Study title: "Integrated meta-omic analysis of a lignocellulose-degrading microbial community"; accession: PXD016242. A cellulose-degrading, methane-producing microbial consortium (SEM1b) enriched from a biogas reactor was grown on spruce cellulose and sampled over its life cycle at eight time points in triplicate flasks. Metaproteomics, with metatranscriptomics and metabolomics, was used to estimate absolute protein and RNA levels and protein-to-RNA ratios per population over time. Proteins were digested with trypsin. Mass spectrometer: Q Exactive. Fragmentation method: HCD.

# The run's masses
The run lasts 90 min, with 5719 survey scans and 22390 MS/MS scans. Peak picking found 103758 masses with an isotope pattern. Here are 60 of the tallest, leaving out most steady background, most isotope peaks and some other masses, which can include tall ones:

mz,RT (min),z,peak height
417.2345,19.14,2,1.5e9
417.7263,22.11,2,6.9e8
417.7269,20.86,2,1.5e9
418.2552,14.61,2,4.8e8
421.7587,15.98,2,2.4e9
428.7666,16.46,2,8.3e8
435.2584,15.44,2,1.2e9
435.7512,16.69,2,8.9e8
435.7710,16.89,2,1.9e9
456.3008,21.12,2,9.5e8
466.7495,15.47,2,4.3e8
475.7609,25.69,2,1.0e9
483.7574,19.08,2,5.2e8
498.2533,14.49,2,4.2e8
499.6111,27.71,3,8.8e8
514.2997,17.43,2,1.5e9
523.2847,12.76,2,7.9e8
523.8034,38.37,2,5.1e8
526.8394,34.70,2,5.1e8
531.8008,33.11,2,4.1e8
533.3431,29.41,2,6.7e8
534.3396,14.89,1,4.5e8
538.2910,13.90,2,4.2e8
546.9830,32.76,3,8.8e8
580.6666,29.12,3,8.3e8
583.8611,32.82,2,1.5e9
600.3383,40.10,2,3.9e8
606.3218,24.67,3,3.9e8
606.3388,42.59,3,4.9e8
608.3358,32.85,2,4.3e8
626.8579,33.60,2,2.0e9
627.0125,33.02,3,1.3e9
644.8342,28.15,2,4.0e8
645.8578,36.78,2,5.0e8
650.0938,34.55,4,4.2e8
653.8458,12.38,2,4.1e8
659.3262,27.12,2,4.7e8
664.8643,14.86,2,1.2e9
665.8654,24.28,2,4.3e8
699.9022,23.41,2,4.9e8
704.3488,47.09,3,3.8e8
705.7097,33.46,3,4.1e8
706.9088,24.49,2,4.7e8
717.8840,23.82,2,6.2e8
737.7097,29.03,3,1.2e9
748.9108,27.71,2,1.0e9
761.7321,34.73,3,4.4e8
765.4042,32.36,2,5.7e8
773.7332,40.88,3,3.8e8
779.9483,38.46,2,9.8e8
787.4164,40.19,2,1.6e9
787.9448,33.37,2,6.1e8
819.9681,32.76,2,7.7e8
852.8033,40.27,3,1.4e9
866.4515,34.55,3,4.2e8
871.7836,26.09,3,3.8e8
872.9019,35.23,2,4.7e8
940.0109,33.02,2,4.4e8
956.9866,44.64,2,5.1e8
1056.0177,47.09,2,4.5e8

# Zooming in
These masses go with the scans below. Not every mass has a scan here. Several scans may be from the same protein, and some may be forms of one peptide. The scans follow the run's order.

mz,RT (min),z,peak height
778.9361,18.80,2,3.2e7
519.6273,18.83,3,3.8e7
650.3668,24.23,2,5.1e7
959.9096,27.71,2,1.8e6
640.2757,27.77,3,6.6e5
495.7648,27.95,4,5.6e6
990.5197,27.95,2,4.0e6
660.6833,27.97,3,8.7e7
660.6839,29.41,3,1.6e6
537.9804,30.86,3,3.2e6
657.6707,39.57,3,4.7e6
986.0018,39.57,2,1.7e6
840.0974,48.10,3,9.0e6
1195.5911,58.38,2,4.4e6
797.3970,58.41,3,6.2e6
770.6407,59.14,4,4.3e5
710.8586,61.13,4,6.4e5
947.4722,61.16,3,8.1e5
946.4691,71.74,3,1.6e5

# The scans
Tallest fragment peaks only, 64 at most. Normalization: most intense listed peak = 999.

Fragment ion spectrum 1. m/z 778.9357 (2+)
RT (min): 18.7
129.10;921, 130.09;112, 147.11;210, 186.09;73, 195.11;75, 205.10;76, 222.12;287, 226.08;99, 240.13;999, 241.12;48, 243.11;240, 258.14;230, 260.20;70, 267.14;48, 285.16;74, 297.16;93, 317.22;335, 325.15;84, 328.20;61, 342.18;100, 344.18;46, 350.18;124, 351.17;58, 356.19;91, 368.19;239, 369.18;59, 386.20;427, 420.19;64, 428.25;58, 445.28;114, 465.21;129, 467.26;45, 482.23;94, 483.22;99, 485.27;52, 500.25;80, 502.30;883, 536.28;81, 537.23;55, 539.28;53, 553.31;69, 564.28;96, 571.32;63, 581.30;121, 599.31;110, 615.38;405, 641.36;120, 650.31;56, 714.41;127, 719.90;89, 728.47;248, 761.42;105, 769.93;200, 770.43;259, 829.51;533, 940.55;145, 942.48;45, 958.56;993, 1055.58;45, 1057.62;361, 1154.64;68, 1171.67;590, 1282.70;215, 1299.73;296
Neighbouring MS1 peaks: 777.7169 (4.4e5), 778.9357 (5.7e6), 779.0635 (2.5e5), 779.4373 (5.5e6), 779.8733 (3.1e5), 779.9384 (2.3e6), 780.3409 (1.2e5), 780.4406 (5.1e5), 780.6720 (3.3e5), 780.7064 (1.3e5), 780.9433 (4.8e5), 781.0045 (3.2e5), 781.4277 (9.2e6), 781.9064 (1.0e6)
Ion assignments:
m/z 147.11: y1
m/z 260.20: y2
m/z 317.22: y3
m/z 445.28: y4
m/z 502.30: y5
m/z 615.38: y6
m/z 728.47: y7
m/z 829.51: y8
m/z 958.56: y9
m/z 1057.62: y10
m/z 1171.67: y11
m/z 1299.73: y12
m/z 714.41: y13++
m/z 258.14: b2
m/z 386.20: b3
m/z 500.25: b4
m/z 599.31: b5
m/z 942.48: b8
m/z 1055.58: b9
m/z 129.10: y1-H2O
m/z 130.09: y1-NH3
m/z 428.25: y4-NH3
m/z 485.27: y5-NH3
m/z 940.55: y9-H2O
m/z 1154.64: y11-NH3
m/z 1282.70: y12-NH3
m/z 641.36: y12-H2O++
m/z 240.13: b2-H2O
m/z 241.12: b2-NH3
m/z 368.19: b3-H2O
m/z 369.18: b3-NH3
m/z 482.23: b4-H2O
m/z 483.22: b4-NH3
m/z 581.30: b5-H2O
m/z 571.32: a5
m/z 769.93: prec-H2O++
m/z 770.43: prec-NH3++
m/z 186.09: GQ internal
m/z 243.11: QN internal
m/z 342.18: QNV internal
m/z 344.18: ETL internal
m/z 356.19: IGQG internal
Potential peptides:
#1 EKQNVETLIGQGIK [99%]
Protein: Periplasmic sugar-binding protein (rbsB, B5Y8T2, Coprothermobacter proteolyticus)

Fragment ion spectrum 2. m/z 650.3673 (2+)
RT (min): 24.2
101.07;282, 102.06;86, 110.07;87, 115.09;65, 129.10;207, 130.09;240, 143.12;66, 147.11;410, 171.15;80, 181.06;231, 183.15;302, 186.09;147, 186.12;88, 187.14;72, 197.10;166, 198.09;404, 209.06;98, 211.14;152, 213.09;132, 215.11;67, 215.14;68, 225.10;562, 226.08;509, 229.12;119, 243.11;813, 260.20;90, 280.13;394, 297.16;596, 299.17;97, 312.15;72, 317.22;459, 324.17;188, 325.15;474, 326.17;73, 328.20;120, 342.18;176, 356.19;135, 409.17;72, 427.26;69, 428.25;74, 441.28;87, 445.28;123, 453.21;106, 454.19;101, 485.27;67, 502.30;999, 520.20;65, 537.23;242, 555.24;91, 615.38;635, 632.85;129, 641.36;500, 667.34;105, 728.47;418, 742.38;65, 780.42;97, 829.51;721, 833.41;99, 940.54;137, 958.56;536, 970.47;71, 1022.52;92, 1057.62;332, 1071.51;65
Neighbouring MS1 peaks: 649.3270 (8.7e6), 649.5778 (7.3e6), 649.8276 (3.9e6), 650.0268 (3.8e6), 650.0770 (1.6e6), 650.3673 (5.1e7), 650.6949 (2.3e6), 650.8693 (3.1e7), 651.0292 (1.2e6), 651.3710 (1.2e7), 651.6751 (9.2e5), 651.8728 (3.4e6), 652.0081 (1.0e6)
Against scan 1, this peptide measures about 257.14 Da lighter. The peaks in common include scan 1's y3, y4, y5, y6, y7, y8, y9 and y10. Shifted by that mass: scan 1's b4 to 243.11 (b2 here), b5 to 342.18 (b3 here).
Ion assignments:
m/z 147.11: y1
m/z 260.20: y2
m/z 317.22: y3
m/z 445.28: y4
m/z 502.30: y5
m/z 615.38: y6
m/z 728.47: y7
m/z 829.51: y8
m/z 958.56: y9
m/z 1057.62: y10
m/z 243.11: b2
m/z 342.18: b3
m/z 129.10: y1-H2O
m/z 130.09: y1-NH3
m/z 427.26: y4-H2O
m/z 428.25: y4-NH3
m/z 485.27: y5-NH3
m/z 940.54: y9-H2O
m/z 225.10: b2-H2O
m/z 226.08: b2-NH3
m/z 324.17: b3-H2O
m/z 325.15: b3-NH3
m/z 453.21: b4-H2O
m/z 454.19: b4-NH3
m/z 555.24: b5-NH3
m/z 667.34: b6-H2O
m/z 780.42: b7-H2O
m/z 1022.52: b10-H2O
m/z 101.07: a1
m/z 215.11: a2
m/z 641.36: prec-H2O++
m/z 186.09: GQ internal
m/z 187.14: TL-CO internal
m/z 215.14: TL internal
m/z 229.12: VE internal
m/z 299.17: IGQ internal
m/z 356.19: IGQG internal
m/z 102.06: E immonium
Potential peptides:
#1 QNVETLIGQGIK [99%]
Protein: Periplasmic sugar-binding protein (rbsB, B5Y8T2, Coprothermobacter proteolyticus)

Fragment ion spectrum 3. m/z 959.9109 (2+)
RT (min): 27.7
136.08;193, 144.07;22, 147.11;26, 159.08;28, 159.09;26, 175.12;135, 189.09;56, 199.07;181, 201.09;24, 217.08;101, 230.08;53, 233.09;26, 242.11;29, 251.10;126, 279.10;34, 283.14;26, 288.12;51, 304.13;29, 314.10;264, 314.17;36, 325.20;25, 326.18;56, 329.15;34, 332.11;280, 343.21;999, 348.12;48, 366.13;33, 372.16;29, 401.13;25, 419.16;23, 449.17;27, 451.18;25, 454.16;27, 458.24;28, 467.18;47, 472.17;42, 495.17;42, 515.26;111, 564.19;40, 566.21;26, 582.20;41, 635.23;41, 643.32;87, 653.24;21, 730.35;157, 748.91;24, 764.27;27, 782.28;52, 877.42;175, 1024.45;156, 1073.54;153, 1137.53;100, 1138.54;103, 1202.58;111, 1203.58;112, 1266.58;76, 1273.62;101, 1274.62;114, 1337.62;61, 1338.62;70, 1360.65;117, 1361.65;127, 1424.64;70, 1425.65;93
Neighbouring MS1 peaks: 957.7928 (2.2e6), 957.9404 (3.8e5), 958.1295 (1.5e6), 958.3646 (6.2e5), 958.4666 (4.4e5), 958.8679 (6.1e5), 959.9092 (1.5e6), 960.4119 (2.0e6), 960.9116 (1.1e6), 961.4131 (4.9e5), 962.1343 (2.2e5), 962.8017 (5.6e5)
Ion assignments:
m/z 175.12: y1
m/z 343.21: y3
m/z 458.24: y4
m/z 515.26: y5
m/z 643.32: y6
m/z 730.35: y7
m/z 877.42: y8
m/z 1024.45: y9
m/z 1137.53: y10
m/z 1266.58: y11
m/z 1337.62: y12
m/z 1424.64: y13
m/z 217.08: b2
m/z 332.11: b3
m/z 495.17: b4
m/z 582.20: b5
m/z 653.24: b6
m/z 782.28: b7
m/z 325.20: y3-H2O
m/z 326.18: y3-NH3
m/z 1073.54: y10-CH4SO
m/z 1202.58: y11-CH4SO
m/z 1273.62: y12-CH4SO
m/z 1360.65: y13-CH4SO
m/z 199.07: b2-H2O
m/z 314.10: b3-H2O
m/z 564.19: b5-H2O
m/z 635.23: b6-H2O
m/z 764.27: b7-H2O
m/z 189.09: a2
m/z 467.18: a4
m/z 159.08: SA internal
m/z 201.09: AE internal
m/z 233.09: YS-H2O internal
m/z 251.10: YS internal
m/z 279.10: DY internal
m/z 288.12: SAE internal
m/z 314.17: AEI internal
m/z 348.12: DYS-H2O internal
m/z 366.13: DYS internal
m/z 451.18: YSAE internal
m/z 136.08: Y immonium
m/z 1138.54: y10 M+1
m/z 1203.58: y11-CH4SO M+1
m/z 1274.62: y12-CH4SO M+1
m/z 1338.62: y12 M+1
m/z 1361.65: y13-CH4SO M+1
m/z 1425.65: y13 M+1
Potential peptides:
#1 DTDYSAEIM(ox)FSQGDPAR [99%]
Protein: Periplasmic sugar-binding protein (rbsB, B5Y8T2, Coprothermobacter proteolyticus)

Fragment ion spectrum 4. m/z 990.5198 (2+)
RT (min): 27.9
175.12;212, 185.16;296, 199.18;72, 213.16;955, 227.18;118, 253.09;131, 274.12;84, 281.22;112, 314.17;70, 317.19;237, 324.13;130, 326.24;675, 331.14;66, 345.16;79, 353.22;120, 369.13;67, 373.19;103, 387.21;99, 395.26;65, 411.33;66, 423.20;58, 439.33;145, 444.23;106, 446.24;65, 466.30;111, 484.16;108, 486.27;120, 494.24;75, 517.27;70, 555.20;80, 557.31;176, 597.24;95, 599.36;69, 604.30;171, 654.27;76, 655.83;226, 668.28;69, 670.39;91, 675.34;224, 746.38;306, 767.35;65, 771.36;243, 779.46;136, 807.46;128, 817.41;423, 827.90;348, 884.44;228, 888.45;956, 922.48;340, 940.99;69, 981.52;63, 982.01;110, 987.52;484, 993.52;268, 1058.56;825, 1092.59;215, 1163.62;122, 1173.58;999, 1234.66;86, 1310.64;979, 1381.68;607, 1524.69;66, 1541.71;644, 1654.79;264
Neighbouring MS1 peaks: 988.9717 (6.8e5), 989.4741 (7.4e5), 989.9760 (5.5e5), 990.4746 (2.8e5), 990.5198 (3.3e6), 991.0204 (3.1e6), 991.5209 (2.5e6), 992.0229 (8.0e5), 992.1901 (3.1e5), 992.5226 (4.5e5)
Ion assignments:
m/z 175.12: y1
m/z 317.19: y3
m/z 446.24: y4
m/z 517.27: y5
m/z 604.30: y6
m/z 675.34: y7
m/z 746.38: y8
m/z 817.41: y9
m/z 888.45: y10
m/z 987.52: y11
m/z 1058.56: y12
m/z 1173.58: y13
m/z 1310.64: y14
m/z 655.83: y14++
m/z 1381.68: y15
m/z 1541.71: y16
m/z 771.36: y16++
m/z 1654.79: y17
m/z 827.90: y17++
m/z 884.44: y18++
m/z 940.99: y19++
m/z 213.16: b2
m/z 326.24: b3
m/z 439.33: b4
m/z 599.36: b5
m/z 670.39: b6
m/z 807.46: b7
m/z 922.48: b8
m/z 993.52: b9
m/z 1092.59: b10
m/z 1163.62: b11
m/z 1234.66: b12
m/z 1524.69: y16-NH3
m/z 185.16: a2
m/z 411.33: a4
m/z 779.46: a7
m/z 981.52: prec-H2O++
m/z 982.01: prec-NH3++
m/z 199.18: LI-CO internal
m/z 227.18: LI internal
m/z 253.09: HD internal
m/z 274.12: LC(cam) internal
m/z 324.13: AHD internal
m/z 345.16: LC(cam)A internal
m/z 369.13: C(cam)AH internal
m/z 387.21: ILC(cam) internal
m/z 423.20: HDAV internal
m/z 484.16: C(cam)AHD internal
Potential peptides:
#1 VLILC(cam)AHDAVAAAASAEAAR [99%]
Protein: Periplasmic sugar-binding protein (rbsB, B5Y8T2, Coprothermobacter proteolyticus)

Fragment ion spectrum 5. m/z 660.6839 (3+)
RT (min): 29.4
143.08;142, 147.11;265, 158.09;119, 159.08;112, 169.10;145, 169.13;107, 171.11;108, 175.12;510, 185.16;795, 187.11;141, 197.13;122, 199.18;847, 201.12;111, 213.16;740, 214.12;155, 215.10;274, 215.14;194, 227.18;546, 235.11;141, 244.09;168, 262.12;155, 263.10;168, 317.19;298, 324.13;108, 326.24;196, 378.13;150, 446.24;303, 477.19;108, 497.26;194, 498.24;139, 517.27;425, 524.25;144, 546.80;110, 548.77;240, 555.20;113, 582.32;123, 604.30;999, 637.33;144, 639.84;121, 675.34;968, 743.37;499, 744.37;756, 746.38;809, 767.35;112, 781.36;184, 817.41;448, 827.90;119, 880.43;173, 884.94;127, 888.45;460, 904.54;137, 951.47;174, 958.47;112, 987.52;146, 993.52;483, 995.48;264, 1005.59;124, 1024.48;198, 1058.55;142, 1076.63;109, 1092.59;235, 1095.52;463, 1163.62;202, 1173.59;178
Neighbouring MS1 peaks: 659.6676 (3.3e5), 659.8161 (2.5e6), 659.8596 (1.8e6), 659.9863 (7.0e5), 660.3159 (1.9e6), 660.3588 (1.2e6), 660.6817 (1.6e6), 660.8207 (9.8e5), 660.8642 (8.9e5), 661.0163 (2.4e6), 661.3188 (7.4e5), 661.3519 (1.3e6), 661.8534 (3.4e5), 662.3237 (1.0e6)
Same neutral mass as scan 4, in a different charge state, but 2 min later. Recurring here: scan 4's y7, y8, y9, y10, y11, y12, y13 and y17++.
Ion assignments:
m/z 175.12: y1
m/z 317.19: y3
m/z 446.24: y4
m/z 517.27: y5
m/z 604.30: y6
m/z 675.34: y7
m/z 746.38: y8
m/z 817.41: y9
m/z 888.45: y10
m/z 987.52: y11
m/z 1058.55: y12
m/z 1173.59: y13
m/z 827.90: y17++
m/z 213.16: b2
m/z 326.24: b3
m/z 993.52: b9
m/z 497.26: b9++
m/z 1092.59: b10
m/z 546.80: b10++
m/z 1163.62: b11
m/z 582.32: b11++
m/z 158.09: y1-NH3
m/z 185.16: a2
m/z 143.08: AA internal
m/z 159.08: AS internal
m/z 171.11: AV internal
m/z 199.18: LI-CO internal
m/z 214.12: AAA internal
m/z 227.18: LI internal
m/z 324.13: AHD internal
Potential peptides:
#1 VLILC(cam)AHDAVAAAASAEAAR [99%]
Protein: Periplasmic sugar-binding protein (rbsB, B5Y8T2, Coprothermobacter proteolyticus)

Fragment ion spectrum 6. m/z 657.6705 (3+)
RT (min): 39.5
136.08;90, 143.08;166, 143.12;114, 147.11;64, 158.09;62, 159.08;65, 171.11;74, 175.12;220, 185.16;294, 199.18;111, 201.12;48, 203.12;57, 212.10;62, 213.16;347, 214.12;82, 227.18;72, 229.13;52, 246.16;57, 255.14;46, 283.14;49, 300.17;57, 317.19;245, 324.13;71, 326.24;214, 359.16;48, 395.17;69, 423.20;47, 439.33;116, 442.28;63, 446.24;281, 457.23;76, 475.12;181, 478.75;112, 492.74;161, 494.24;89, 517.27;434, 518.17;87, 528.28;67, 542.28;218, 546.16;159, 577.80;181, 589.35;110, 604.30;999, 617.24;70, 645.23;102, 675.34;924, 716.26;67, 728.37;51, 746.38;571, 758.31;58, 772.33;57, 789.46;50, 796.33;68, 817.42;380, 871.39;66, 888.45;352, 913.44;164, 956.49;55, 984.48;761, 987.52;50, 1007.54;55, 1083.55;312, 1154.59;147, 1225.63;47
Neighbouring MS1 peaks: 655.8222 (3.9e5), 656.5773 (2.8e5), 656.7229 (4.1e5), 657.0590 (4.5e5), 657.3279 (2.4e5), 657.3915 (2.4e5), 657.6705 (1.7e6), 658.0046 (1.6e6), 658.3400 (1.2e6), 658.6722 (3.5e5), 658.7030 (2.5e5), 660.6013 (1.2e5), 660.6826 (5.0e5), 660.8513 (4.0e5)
Compared with scan 4, the neutral mass is about 9.04 Da lighter. Shared peaks include scan 4's y4, y5, y6, y7, y8, y9, y10 and y11. Shifted by that mass: scan 4's b8 to 913.44, b9 to 984.48, b10 to 1083.55, b11 to 1154.59, b12 to 1225.63.
Ion assignments:
m/z 175.12: y1
m/z 246.16: y2
m/z 317.19: y3
m/z 446.24: y4
m/z 517.27: y5
m/z 604.30: y6
m/z 675.34: y7
m/z 746.38: y8
m/z 817.42: y9
m/z 888.45: y10
m/z 987.52: y11
m/z 213.16: b2
m/z 326.24: b3
m/z 439.33: b4
m/z 913.44: b8
m/z 457.23: b8++
m/z 984.48: b9
m/z 492.74: b9++
m/z 1083.55: b10
m/z 542.28: b10++
m/z 1154.59: b11
m/z 577.80: b11++
m/z 1225.63: b12
m/z 158.09: y1-NH3
m/z 229.13: y2-NH3
m/z 300.17: y3-NH3
m/z 728.37: y8-H2O
m/z 185.16: a2
m/z 956.49: a9
m/z 143.08: AA internal
m/z 143.12: AV-CO internal
m/z 159.08: AS internal
m/z 171.11: AV internal
m/z 199.18: LI-CO internal
m/z 214.12: AAA internal
m/z 227.18: LI internal
m/z 324.13: AHD internal
m/z 359.16: ASAE internal
m/z 395.17: AHDA internal
m/z 423.20: HDAV internal
m/z 475.12: C(triox)AHD internal
Potential peptides:
#1 VLILC(triox)AHDAVAAAASAEAAR [85%]
Protein: Periplasmic sugar-binding protein (rbsB, B5Y8T2, Coprothermobacter proteolyticus)

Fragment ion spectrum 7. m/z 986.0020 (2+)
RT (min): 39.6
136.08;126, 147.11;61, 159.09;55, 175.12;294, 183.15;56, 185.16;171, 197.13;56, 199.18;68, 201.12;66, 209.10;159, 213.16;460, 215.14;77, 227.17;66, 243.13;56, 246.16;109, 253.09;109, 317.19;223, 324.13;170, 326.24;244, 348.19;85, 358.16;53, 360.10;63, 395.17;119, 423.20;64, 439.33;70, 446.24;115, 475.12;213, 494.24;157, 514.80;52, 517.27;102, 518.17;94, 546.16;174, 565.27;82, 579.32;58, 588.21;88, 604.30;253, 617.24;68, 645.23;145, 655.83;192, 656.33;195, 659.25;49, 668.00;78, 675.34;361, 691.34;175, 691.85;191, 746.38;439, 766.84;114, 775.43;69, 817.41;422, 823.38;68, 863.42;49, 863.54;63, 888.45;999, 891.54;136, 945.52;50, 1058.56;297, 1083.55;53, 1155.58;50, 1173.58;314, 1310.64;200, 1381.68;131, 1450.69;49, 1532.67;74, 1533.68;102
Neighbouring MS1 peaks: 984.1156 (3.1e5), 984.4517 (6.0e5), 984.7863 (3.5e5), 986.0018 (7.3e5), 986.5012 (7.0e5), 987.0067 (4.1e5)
Same neutral mass as scan 6, at another charge and at about the same time. The peaks in common include that scan's y3, y4, y5, y6, y7, y8, y9 and y10.
Ion assignments:
m/z 175.12: y1
m/z 246.16: y2
m/z 317.19: y3
m/z 446.24: y4
m/z 517.27: y5
m/z 604.30: y6
m/z 675.34: y7
m/z 746.38: y8
m/z 817.41: y9
m/z 888.45: y10
m/z 1058.56: y12
m/z 1173.58: y13
m/z 1310.64: y14
m/z 655.83: y14++
m/z 1381.68: y15
m/z 691.34: y15++
m/z 1532.67: y16
m/z 766.84: y16++
m/z 823.38: y17++
m/z 213.16: b2
m/z 326.24: b3
m/z 439.33: b4
m/z 1083.55: b10
m/z 863.42: b18++
m/z 1155.58: y13-H2O
m/z 185.16: a2
m/z 199.18: LI-CO internal
m/z 209.10: AH internal
m/z 227.17: LI internal
m/z 253.09: HD internal
m/z 324.13: AHD internal
m/z 360.10: C(triox)AH internal
m/z 395.17: AHDA internal
m/z 423.20: HDAV internal
m/z 475.12: C(triox)AHD internal
m/z 656.33: y14++ M+1
m/z 691.85: y15++ M+1
m/z 1533.68: y16 M+1
Potential peptides:
#1 VLILC(triox)AHDAVAAAASAEAAR [90%]
Protein: Periplasmic sugar-binding protein (rbsB, B5Y8T2, Coprothermobacter proteolyticus)

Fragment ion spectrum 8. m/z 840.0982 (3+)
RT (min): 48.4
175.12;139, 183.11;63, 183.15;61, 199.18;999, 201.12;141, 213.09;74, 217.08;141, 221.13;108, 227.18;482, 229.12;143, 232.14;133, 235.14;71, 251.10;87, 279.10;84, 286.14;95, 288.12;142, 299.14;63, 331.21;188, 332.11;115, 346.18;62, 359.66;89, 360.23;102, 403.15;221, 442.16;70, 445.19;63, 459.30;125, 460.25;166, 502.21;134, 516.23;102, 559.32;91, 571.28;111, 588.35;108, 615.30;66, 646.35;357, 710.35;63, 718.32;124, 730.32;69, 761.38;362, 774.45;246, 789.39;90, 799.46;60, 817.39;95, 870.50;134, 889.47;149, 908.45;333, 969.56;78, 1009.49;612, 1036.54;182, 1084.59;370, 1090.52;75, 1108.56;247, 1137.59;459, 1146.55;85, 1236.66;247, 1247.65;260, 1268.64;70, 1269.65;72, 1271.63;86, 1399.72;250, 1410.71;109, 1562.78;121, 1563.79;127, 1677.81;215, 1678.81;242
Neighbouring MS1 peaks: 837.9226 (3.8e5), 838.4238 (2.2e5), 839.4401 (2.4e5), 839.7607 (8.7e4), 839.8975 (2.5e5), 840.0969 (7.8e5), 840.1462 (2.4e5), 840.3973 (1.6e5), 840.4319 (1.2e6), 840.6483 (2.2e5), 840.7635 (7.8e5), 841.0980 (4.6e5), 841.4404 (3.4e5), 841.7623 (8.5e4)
Ion assignments:
m/z 360.23: y3
m/z 459.30: y4
m/z 588.35: y5
m/z 774.45: y7
m/z 889.47: y8
m/z 1036.54: y9
m/z 1137.59: y10
m/z 1236.66: y11
m/z 1399.72: y12
m/z 1562.78: y13
m/z 1677.81: y14
m/z 1146.55: y20++
m/z 227.18: b2
m/z 199.18: a2
m/z 286.14: DAV internal
m/z 288.12: TDA internal
m/z 332.11: DTD internal
m/z 403.15: DTDA internal
m/z 442.16: DYY internal
m/z 445.19: LDTD internal
m/z 1563.79: y13 M+1
m/z 1678.81: y14 M+1
Potential peptides:
#1 LILDTDAVDYYVTFDSVEVGRK [99%]
Protein: Periplasmic sugar-binding protein (rbsB, B5Y8T2, Coprothermobacter proteolyticus)

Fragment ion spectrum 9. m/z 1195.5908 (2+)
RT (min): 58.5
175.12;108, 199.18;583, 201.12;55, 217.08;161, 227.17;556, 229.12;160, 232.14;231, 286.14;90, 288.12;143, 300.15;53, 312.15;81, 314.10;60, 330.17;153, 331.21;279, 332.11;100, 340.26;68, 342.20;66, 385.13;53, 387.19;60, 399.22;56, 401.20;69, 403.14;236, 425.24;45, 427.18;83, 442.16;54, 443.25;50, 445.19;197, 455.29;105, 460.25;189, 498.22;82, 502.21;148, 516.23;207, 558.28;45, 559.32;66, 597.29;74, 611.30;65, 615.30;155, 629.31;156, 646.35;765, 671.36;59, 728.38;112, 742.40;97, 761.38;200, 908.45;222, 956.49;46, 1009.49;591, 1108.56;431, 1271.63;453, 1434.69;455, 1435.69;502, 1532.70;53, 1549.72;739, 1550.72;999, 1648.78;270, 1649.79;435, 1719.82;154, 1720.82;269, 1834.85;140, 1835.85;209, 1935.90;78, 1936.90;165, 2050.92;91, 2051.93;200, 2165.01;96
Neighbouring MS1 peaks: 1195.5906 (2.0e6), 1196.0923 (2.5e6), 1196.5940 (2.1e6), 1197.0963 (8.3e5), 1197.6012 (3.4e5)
Compared with scan 8, this peptide measures about 128.11 Da lighter. The peaks in common include scan 8's b2. Moved by the same mass: that scan's y5 to 460.25 (y4 here), y7 to 646.35 (y6 here), y8 to 761.38 (y7 here), y9 to 908.45 (y8 here), y10 to 1009.49 (y9 here).
Ion assignments:
m/z 175.12: y1
m/z 232.14: y2
m/z 331.21: y3
m/z 460.25: y4
m/z 559.32: y5
m/z 646.35: y6
m/z 761.38: y7
m/z 908.45: y8
m/z 1009.49: y9
m/z 1108.56: y10
m/z 1271.63: y11
m/z 1434.69: y12
m/z 1549.72: y13
m/z 1648.78: y14
m/z 1719.82: y15
m/z 1834.85: y16
m/z 1935.90: y17
m/z 2050.92: y18
m/z 227.17: b2
m/z 340.26: b3
m/z 455.29: b4
m/z 671.36: b6
m/z 742.40: b7
m/z 956.49: b9
m/z 199.18: a2
m/z 201.12: VT internal
m/z 217.08: DT internal
m/z 229.12: LD internal
m/z 286.14: DAV internal
m/z 288.12: TDA internal
m/z 312.15: LDT-H2O internal
m/z 314.10: DTD-H2O internal
m/z 330.17: LDT internal
m/z 332.11: DTD internal
m/z 342.20: ILD internal
m/z 387.19: TDAV internal
m/z 403.14: DTDA internal
m/z 442.16: DYY internal
m/z 443.25: ILDT internal
m/z 445.19: LDTD internal
m/z 1435.69: y12 M+1
m/z 1550.72: y13 M+1
m/z 1649.79: y14 M+1
m/z 1720.82: y15 M+1
m/z 1835.85: y16 M+1
m/z 1936.90: y17 M+1
m/z 2051.93: y18 M+1
Potential peptides:
#1 LILDTDAVDYYVTFDSVEVGR [99%]
Protein: Periplasmic sugar-binding protein (rbsB, B5Y8T2, Coprothermobacter proteolyticus)

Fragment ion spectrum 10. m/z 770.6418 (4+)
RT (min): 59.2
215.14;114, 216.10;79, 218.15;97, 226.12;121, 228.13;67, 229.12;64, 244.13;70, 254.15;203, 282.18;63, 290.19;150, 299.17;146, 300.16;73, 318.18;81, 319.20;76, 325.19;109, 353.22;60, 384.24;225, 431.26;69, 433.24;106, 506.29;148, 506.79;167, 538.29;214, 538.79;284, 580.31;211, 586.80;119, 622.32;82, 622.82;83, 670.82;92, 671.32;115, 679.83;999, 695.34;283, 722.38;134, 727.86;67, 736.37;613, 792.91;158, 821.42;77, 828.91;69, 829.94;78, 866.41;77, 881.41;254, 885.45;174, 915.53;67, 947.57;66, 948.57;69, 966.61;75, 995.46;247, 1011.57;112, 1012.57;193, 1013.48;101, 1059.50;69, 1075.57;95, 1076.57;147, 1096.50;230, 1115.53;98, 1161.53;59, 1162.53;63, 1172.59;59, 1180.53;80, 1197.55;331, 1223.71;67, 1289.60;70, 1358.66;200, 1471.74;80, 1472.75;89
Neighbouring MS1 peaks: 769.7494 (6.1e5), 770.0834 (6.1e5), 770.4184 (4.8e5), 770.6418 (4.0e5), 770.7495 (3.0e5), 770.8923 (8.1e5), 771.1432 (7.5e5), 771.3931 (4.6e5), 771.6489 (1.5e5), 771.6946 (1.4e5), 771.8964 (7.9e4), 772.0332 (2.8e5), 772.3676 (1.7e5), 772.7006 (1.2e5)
Ion assignments:
m/z 218.15: y2
m/z 319.20: y3
m/z 433.24: y4
m/z 580.31: y5
m/z 695.34: y6
m/z 881.41: y7
m/z 995.46: y8
m/z 1096.50: y9
m/z 1197.55: y10
m/z 244.13: b2
m/z 1059.50: b9
m/z 1172.59: b10
m/z 586.80: b10++
m/z 622.32: b11++
m/z 1358.66: b12
m/z 679.83: b12++
m/z 1471.74: b13
m/z 736.37: b13++
m/z 792.91: b14++
m/z 821.42: b15++
m/z 885.45: b16++
m/z 1180.53: y10-NH3
m/z 226.12: b2-H2O
m/z 670.82: b12-H2O++
m/z 671.32: b12-NH3++
m/z 727.86: b13-NH3++
m/z 215.14: LT internal
m/z 216.10: TN internal
m/z 229.12: DI internal
m/z 299.17: IGQ internal
m/z 300.16: IAD internal
m/z 622.82: b11++ M+1
m/z 1472.75: b13 M+1
Potential peptides:
#1 DKNSLTRDEIADIIGQITTNWDFNTAK [99%]
Protein: Periplasmic sugar-binding protein (rbsB, B5Y8T2, Coprothermobacter proteolyticus)

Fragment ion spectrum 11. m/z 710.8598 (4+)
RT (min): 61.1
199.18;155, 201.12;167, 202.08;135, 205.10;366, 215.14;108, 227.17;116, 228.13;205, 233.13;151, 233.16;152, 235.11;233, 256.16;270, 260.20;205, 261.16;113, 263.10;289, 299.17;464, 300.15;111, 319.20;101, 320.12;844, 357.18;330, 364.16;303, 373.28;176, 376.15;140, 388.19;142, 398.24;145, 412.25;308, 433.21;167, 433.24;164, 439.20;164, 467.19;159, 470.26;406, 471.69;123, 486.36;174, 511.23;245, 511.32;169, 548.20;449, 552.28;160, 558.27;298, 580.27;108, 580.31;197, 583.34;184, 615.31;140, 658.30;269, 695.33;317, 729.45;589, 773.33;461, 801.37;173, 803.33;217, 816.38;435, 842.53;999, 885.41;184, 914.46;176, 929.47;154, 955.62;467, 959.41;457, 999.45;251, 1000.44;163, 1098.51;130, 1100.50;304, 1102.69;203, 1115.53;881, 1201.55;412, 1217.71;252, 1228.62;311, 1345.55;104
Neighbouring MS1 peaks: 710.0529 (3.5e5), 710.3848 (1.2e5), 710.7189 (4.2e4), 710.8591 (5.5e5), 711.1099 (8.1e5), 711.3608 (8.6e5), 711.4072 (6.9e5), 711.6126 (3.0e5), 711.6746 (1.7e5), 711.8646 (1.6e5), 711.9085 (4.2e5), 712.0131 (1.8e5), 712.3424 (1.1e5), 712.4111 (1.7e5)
Against scan 10, this peptide measures about 239.13 Da lighter. Recurring here: that scan's y3, y4, y5 and y6.
Ion assignments:
m/z 319.20: y3
m/z 433.24: y4
m/z 580.31: y5
m/z 695.33: y6
m/z 885.41: y7
m/z 999.45: y8
m/z 1100.50: y9
m/z 1201.55: y10
m/z 202.08: b2
m/z 816.38: b7
m/z 929.47: b8
m/z 1115.53: b10
m/z 558.27: b10++
m/z 1228.62: b11
m/z 201.12: y2-NH3
m/z 1098.51: b10-NH3
m/z 299.17: IGQ internal
m/z 300.15: IAD internal
m/z 412.25: IIGQ internal
Potential peptides:
#1 NSLTRDEIADIIGQITTNW(kyn)DFNTAK [90%]
Protein: Periplasmic sugar-binding protein (rbsB, B5Y8T2, Coprothermobacter proteolyticus)

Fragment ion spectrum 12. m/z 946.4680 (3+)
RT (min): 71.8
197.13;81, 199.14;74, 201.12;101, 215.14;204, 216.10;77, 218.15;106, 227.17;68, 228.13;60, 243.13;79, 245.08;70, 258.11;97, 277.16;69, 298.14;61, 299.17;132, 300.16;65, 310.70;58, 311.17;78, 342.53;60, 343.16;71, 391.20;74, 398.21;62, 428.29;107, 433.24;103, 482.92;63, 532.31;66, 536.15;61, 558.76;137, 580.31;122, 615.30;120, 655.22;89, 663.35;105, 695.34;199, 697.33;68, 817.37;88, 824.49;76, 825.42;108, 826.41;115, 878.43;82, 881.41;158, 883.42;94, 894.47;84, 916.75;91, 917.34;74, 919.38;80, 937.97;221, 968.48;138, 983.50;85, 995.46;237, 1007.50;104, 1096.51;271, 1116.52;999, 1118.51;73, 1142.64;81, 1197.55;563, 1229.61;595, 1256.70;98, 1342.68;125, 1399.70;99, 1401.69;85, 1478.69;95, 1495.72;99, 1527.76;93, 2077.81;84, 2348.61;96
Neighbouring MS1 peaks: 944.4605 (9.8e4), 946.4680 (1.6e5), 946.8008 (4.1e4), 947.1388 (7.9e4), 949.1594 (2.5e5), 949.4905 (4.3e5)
Against scan 11, the neutral mass is about 3.03 Da lighter. The peaks in common include that scan's y4, y5 and y6.
Ion assignments:
m/z 218.15: y2
m/z 433.24: y4
m/z 580.31: y5
m/z 695.34: y6
m/z 881.41: y7
m/z 995.46: y8
m/z 1096.51: y9
m/z 1197.55: y10
m/z 1495.72: y13
m/z 817.37: b7
m/z 1116.52: b10
m/z 558.76: b10++
m/z 1229.61: b11
m/z 615.30: b11++
m/z 1342.68: b12
m/z 1399.70: b13
m/z 1527.76: b14
m/z 201.12: y2-NH3
m/z 1478.69: y13-NH3
m/z 298.14: b3-H2O
m/z 197.13: LT-H2O internal
m/z 215.14: LT internal
m/z 216.10: TN internal
m/z 227.17: II internal
m/z 243.13: EI internal
m/z 245.08: DE internal
m/z 299.17: IGQ internal
m/z 300.16: IAD internal
Potential peptides:
#1 N(deam)SLTRDEIADIIGQITTNWDFNTAK [95%]
Protein: Periplasmic sugar-binding protein (rbsB, B5Y8T2, Coprothermobacter proteolyticus)

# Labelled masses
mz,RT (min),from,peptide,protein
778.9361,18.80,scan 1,EKQNVETLIGQGIK,rbsB
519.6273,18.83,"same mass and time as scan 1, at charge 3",EKQNVETLIGQGIK,rbsB
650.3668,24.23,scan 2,QNVETLIGQGIK,rbsB
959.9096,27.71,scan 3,DTDYSAEIM(ox)FSQGDPAR,rbsB
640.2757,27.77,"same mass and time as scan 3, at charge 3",DTDYSAEIM(ox)FSQGDPAR,rbsB
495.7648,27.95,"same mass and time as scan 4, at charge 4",VLILC(cam)AHDAVAAAASAEAAR,rbsB
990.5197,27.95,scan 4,VLILC(cam)AHDAVAAAASAEAAR,rbsB
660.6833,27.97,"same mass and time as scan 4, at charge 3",VLILC(cam)AHDAVAAAASAEAAR,rbsB
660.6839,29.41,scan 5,VLILC(cam)AHDAVAAAASAEAAR,rbsB
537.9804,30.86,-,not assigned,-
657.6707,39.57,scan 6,VLILC(triox)AHDAVAAAASAEAAR,rbsB
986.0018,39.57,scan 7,VLILC(triox)AHDAVAAAASAEAAR,rbsB
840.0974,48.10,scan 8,LILDTDAVDYYVTFDSVEVGRK,rbsB
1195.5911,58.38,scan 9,LILDTDAVDYYVTFDSVEVGR,rbsB
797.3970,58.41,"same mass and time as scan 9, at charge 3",LILDTDAVDYYVTFDSVEVGR,rbsB
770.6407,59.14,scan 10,DKNSLTRDEIADIIGQITTNWDFNTAK,rbsB
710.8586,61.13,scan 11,NSLTRDEIADIIGQITTNW(kyn)DFNTAK,rbsB
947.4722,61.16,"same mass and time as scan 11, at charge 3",NSLTRDEIADIIGQITTNW(kyn)DFNTAK,rbsB
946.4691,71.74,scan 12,N(deam)SLTRDEIADIIGQITTNWDFNTAK,rbsB

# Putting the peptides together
- Scans 1, 2, 3, 4, 5, 6, 7, 8, 9, 10, 11 and 12: 8 peptides of Periplasmic sugar-binding protein (rbsB, B5Y8T2, Coprothermobacter proteolyticus). These scans cover residues 60-110, 122-143 and 204-230 of its 370 residues.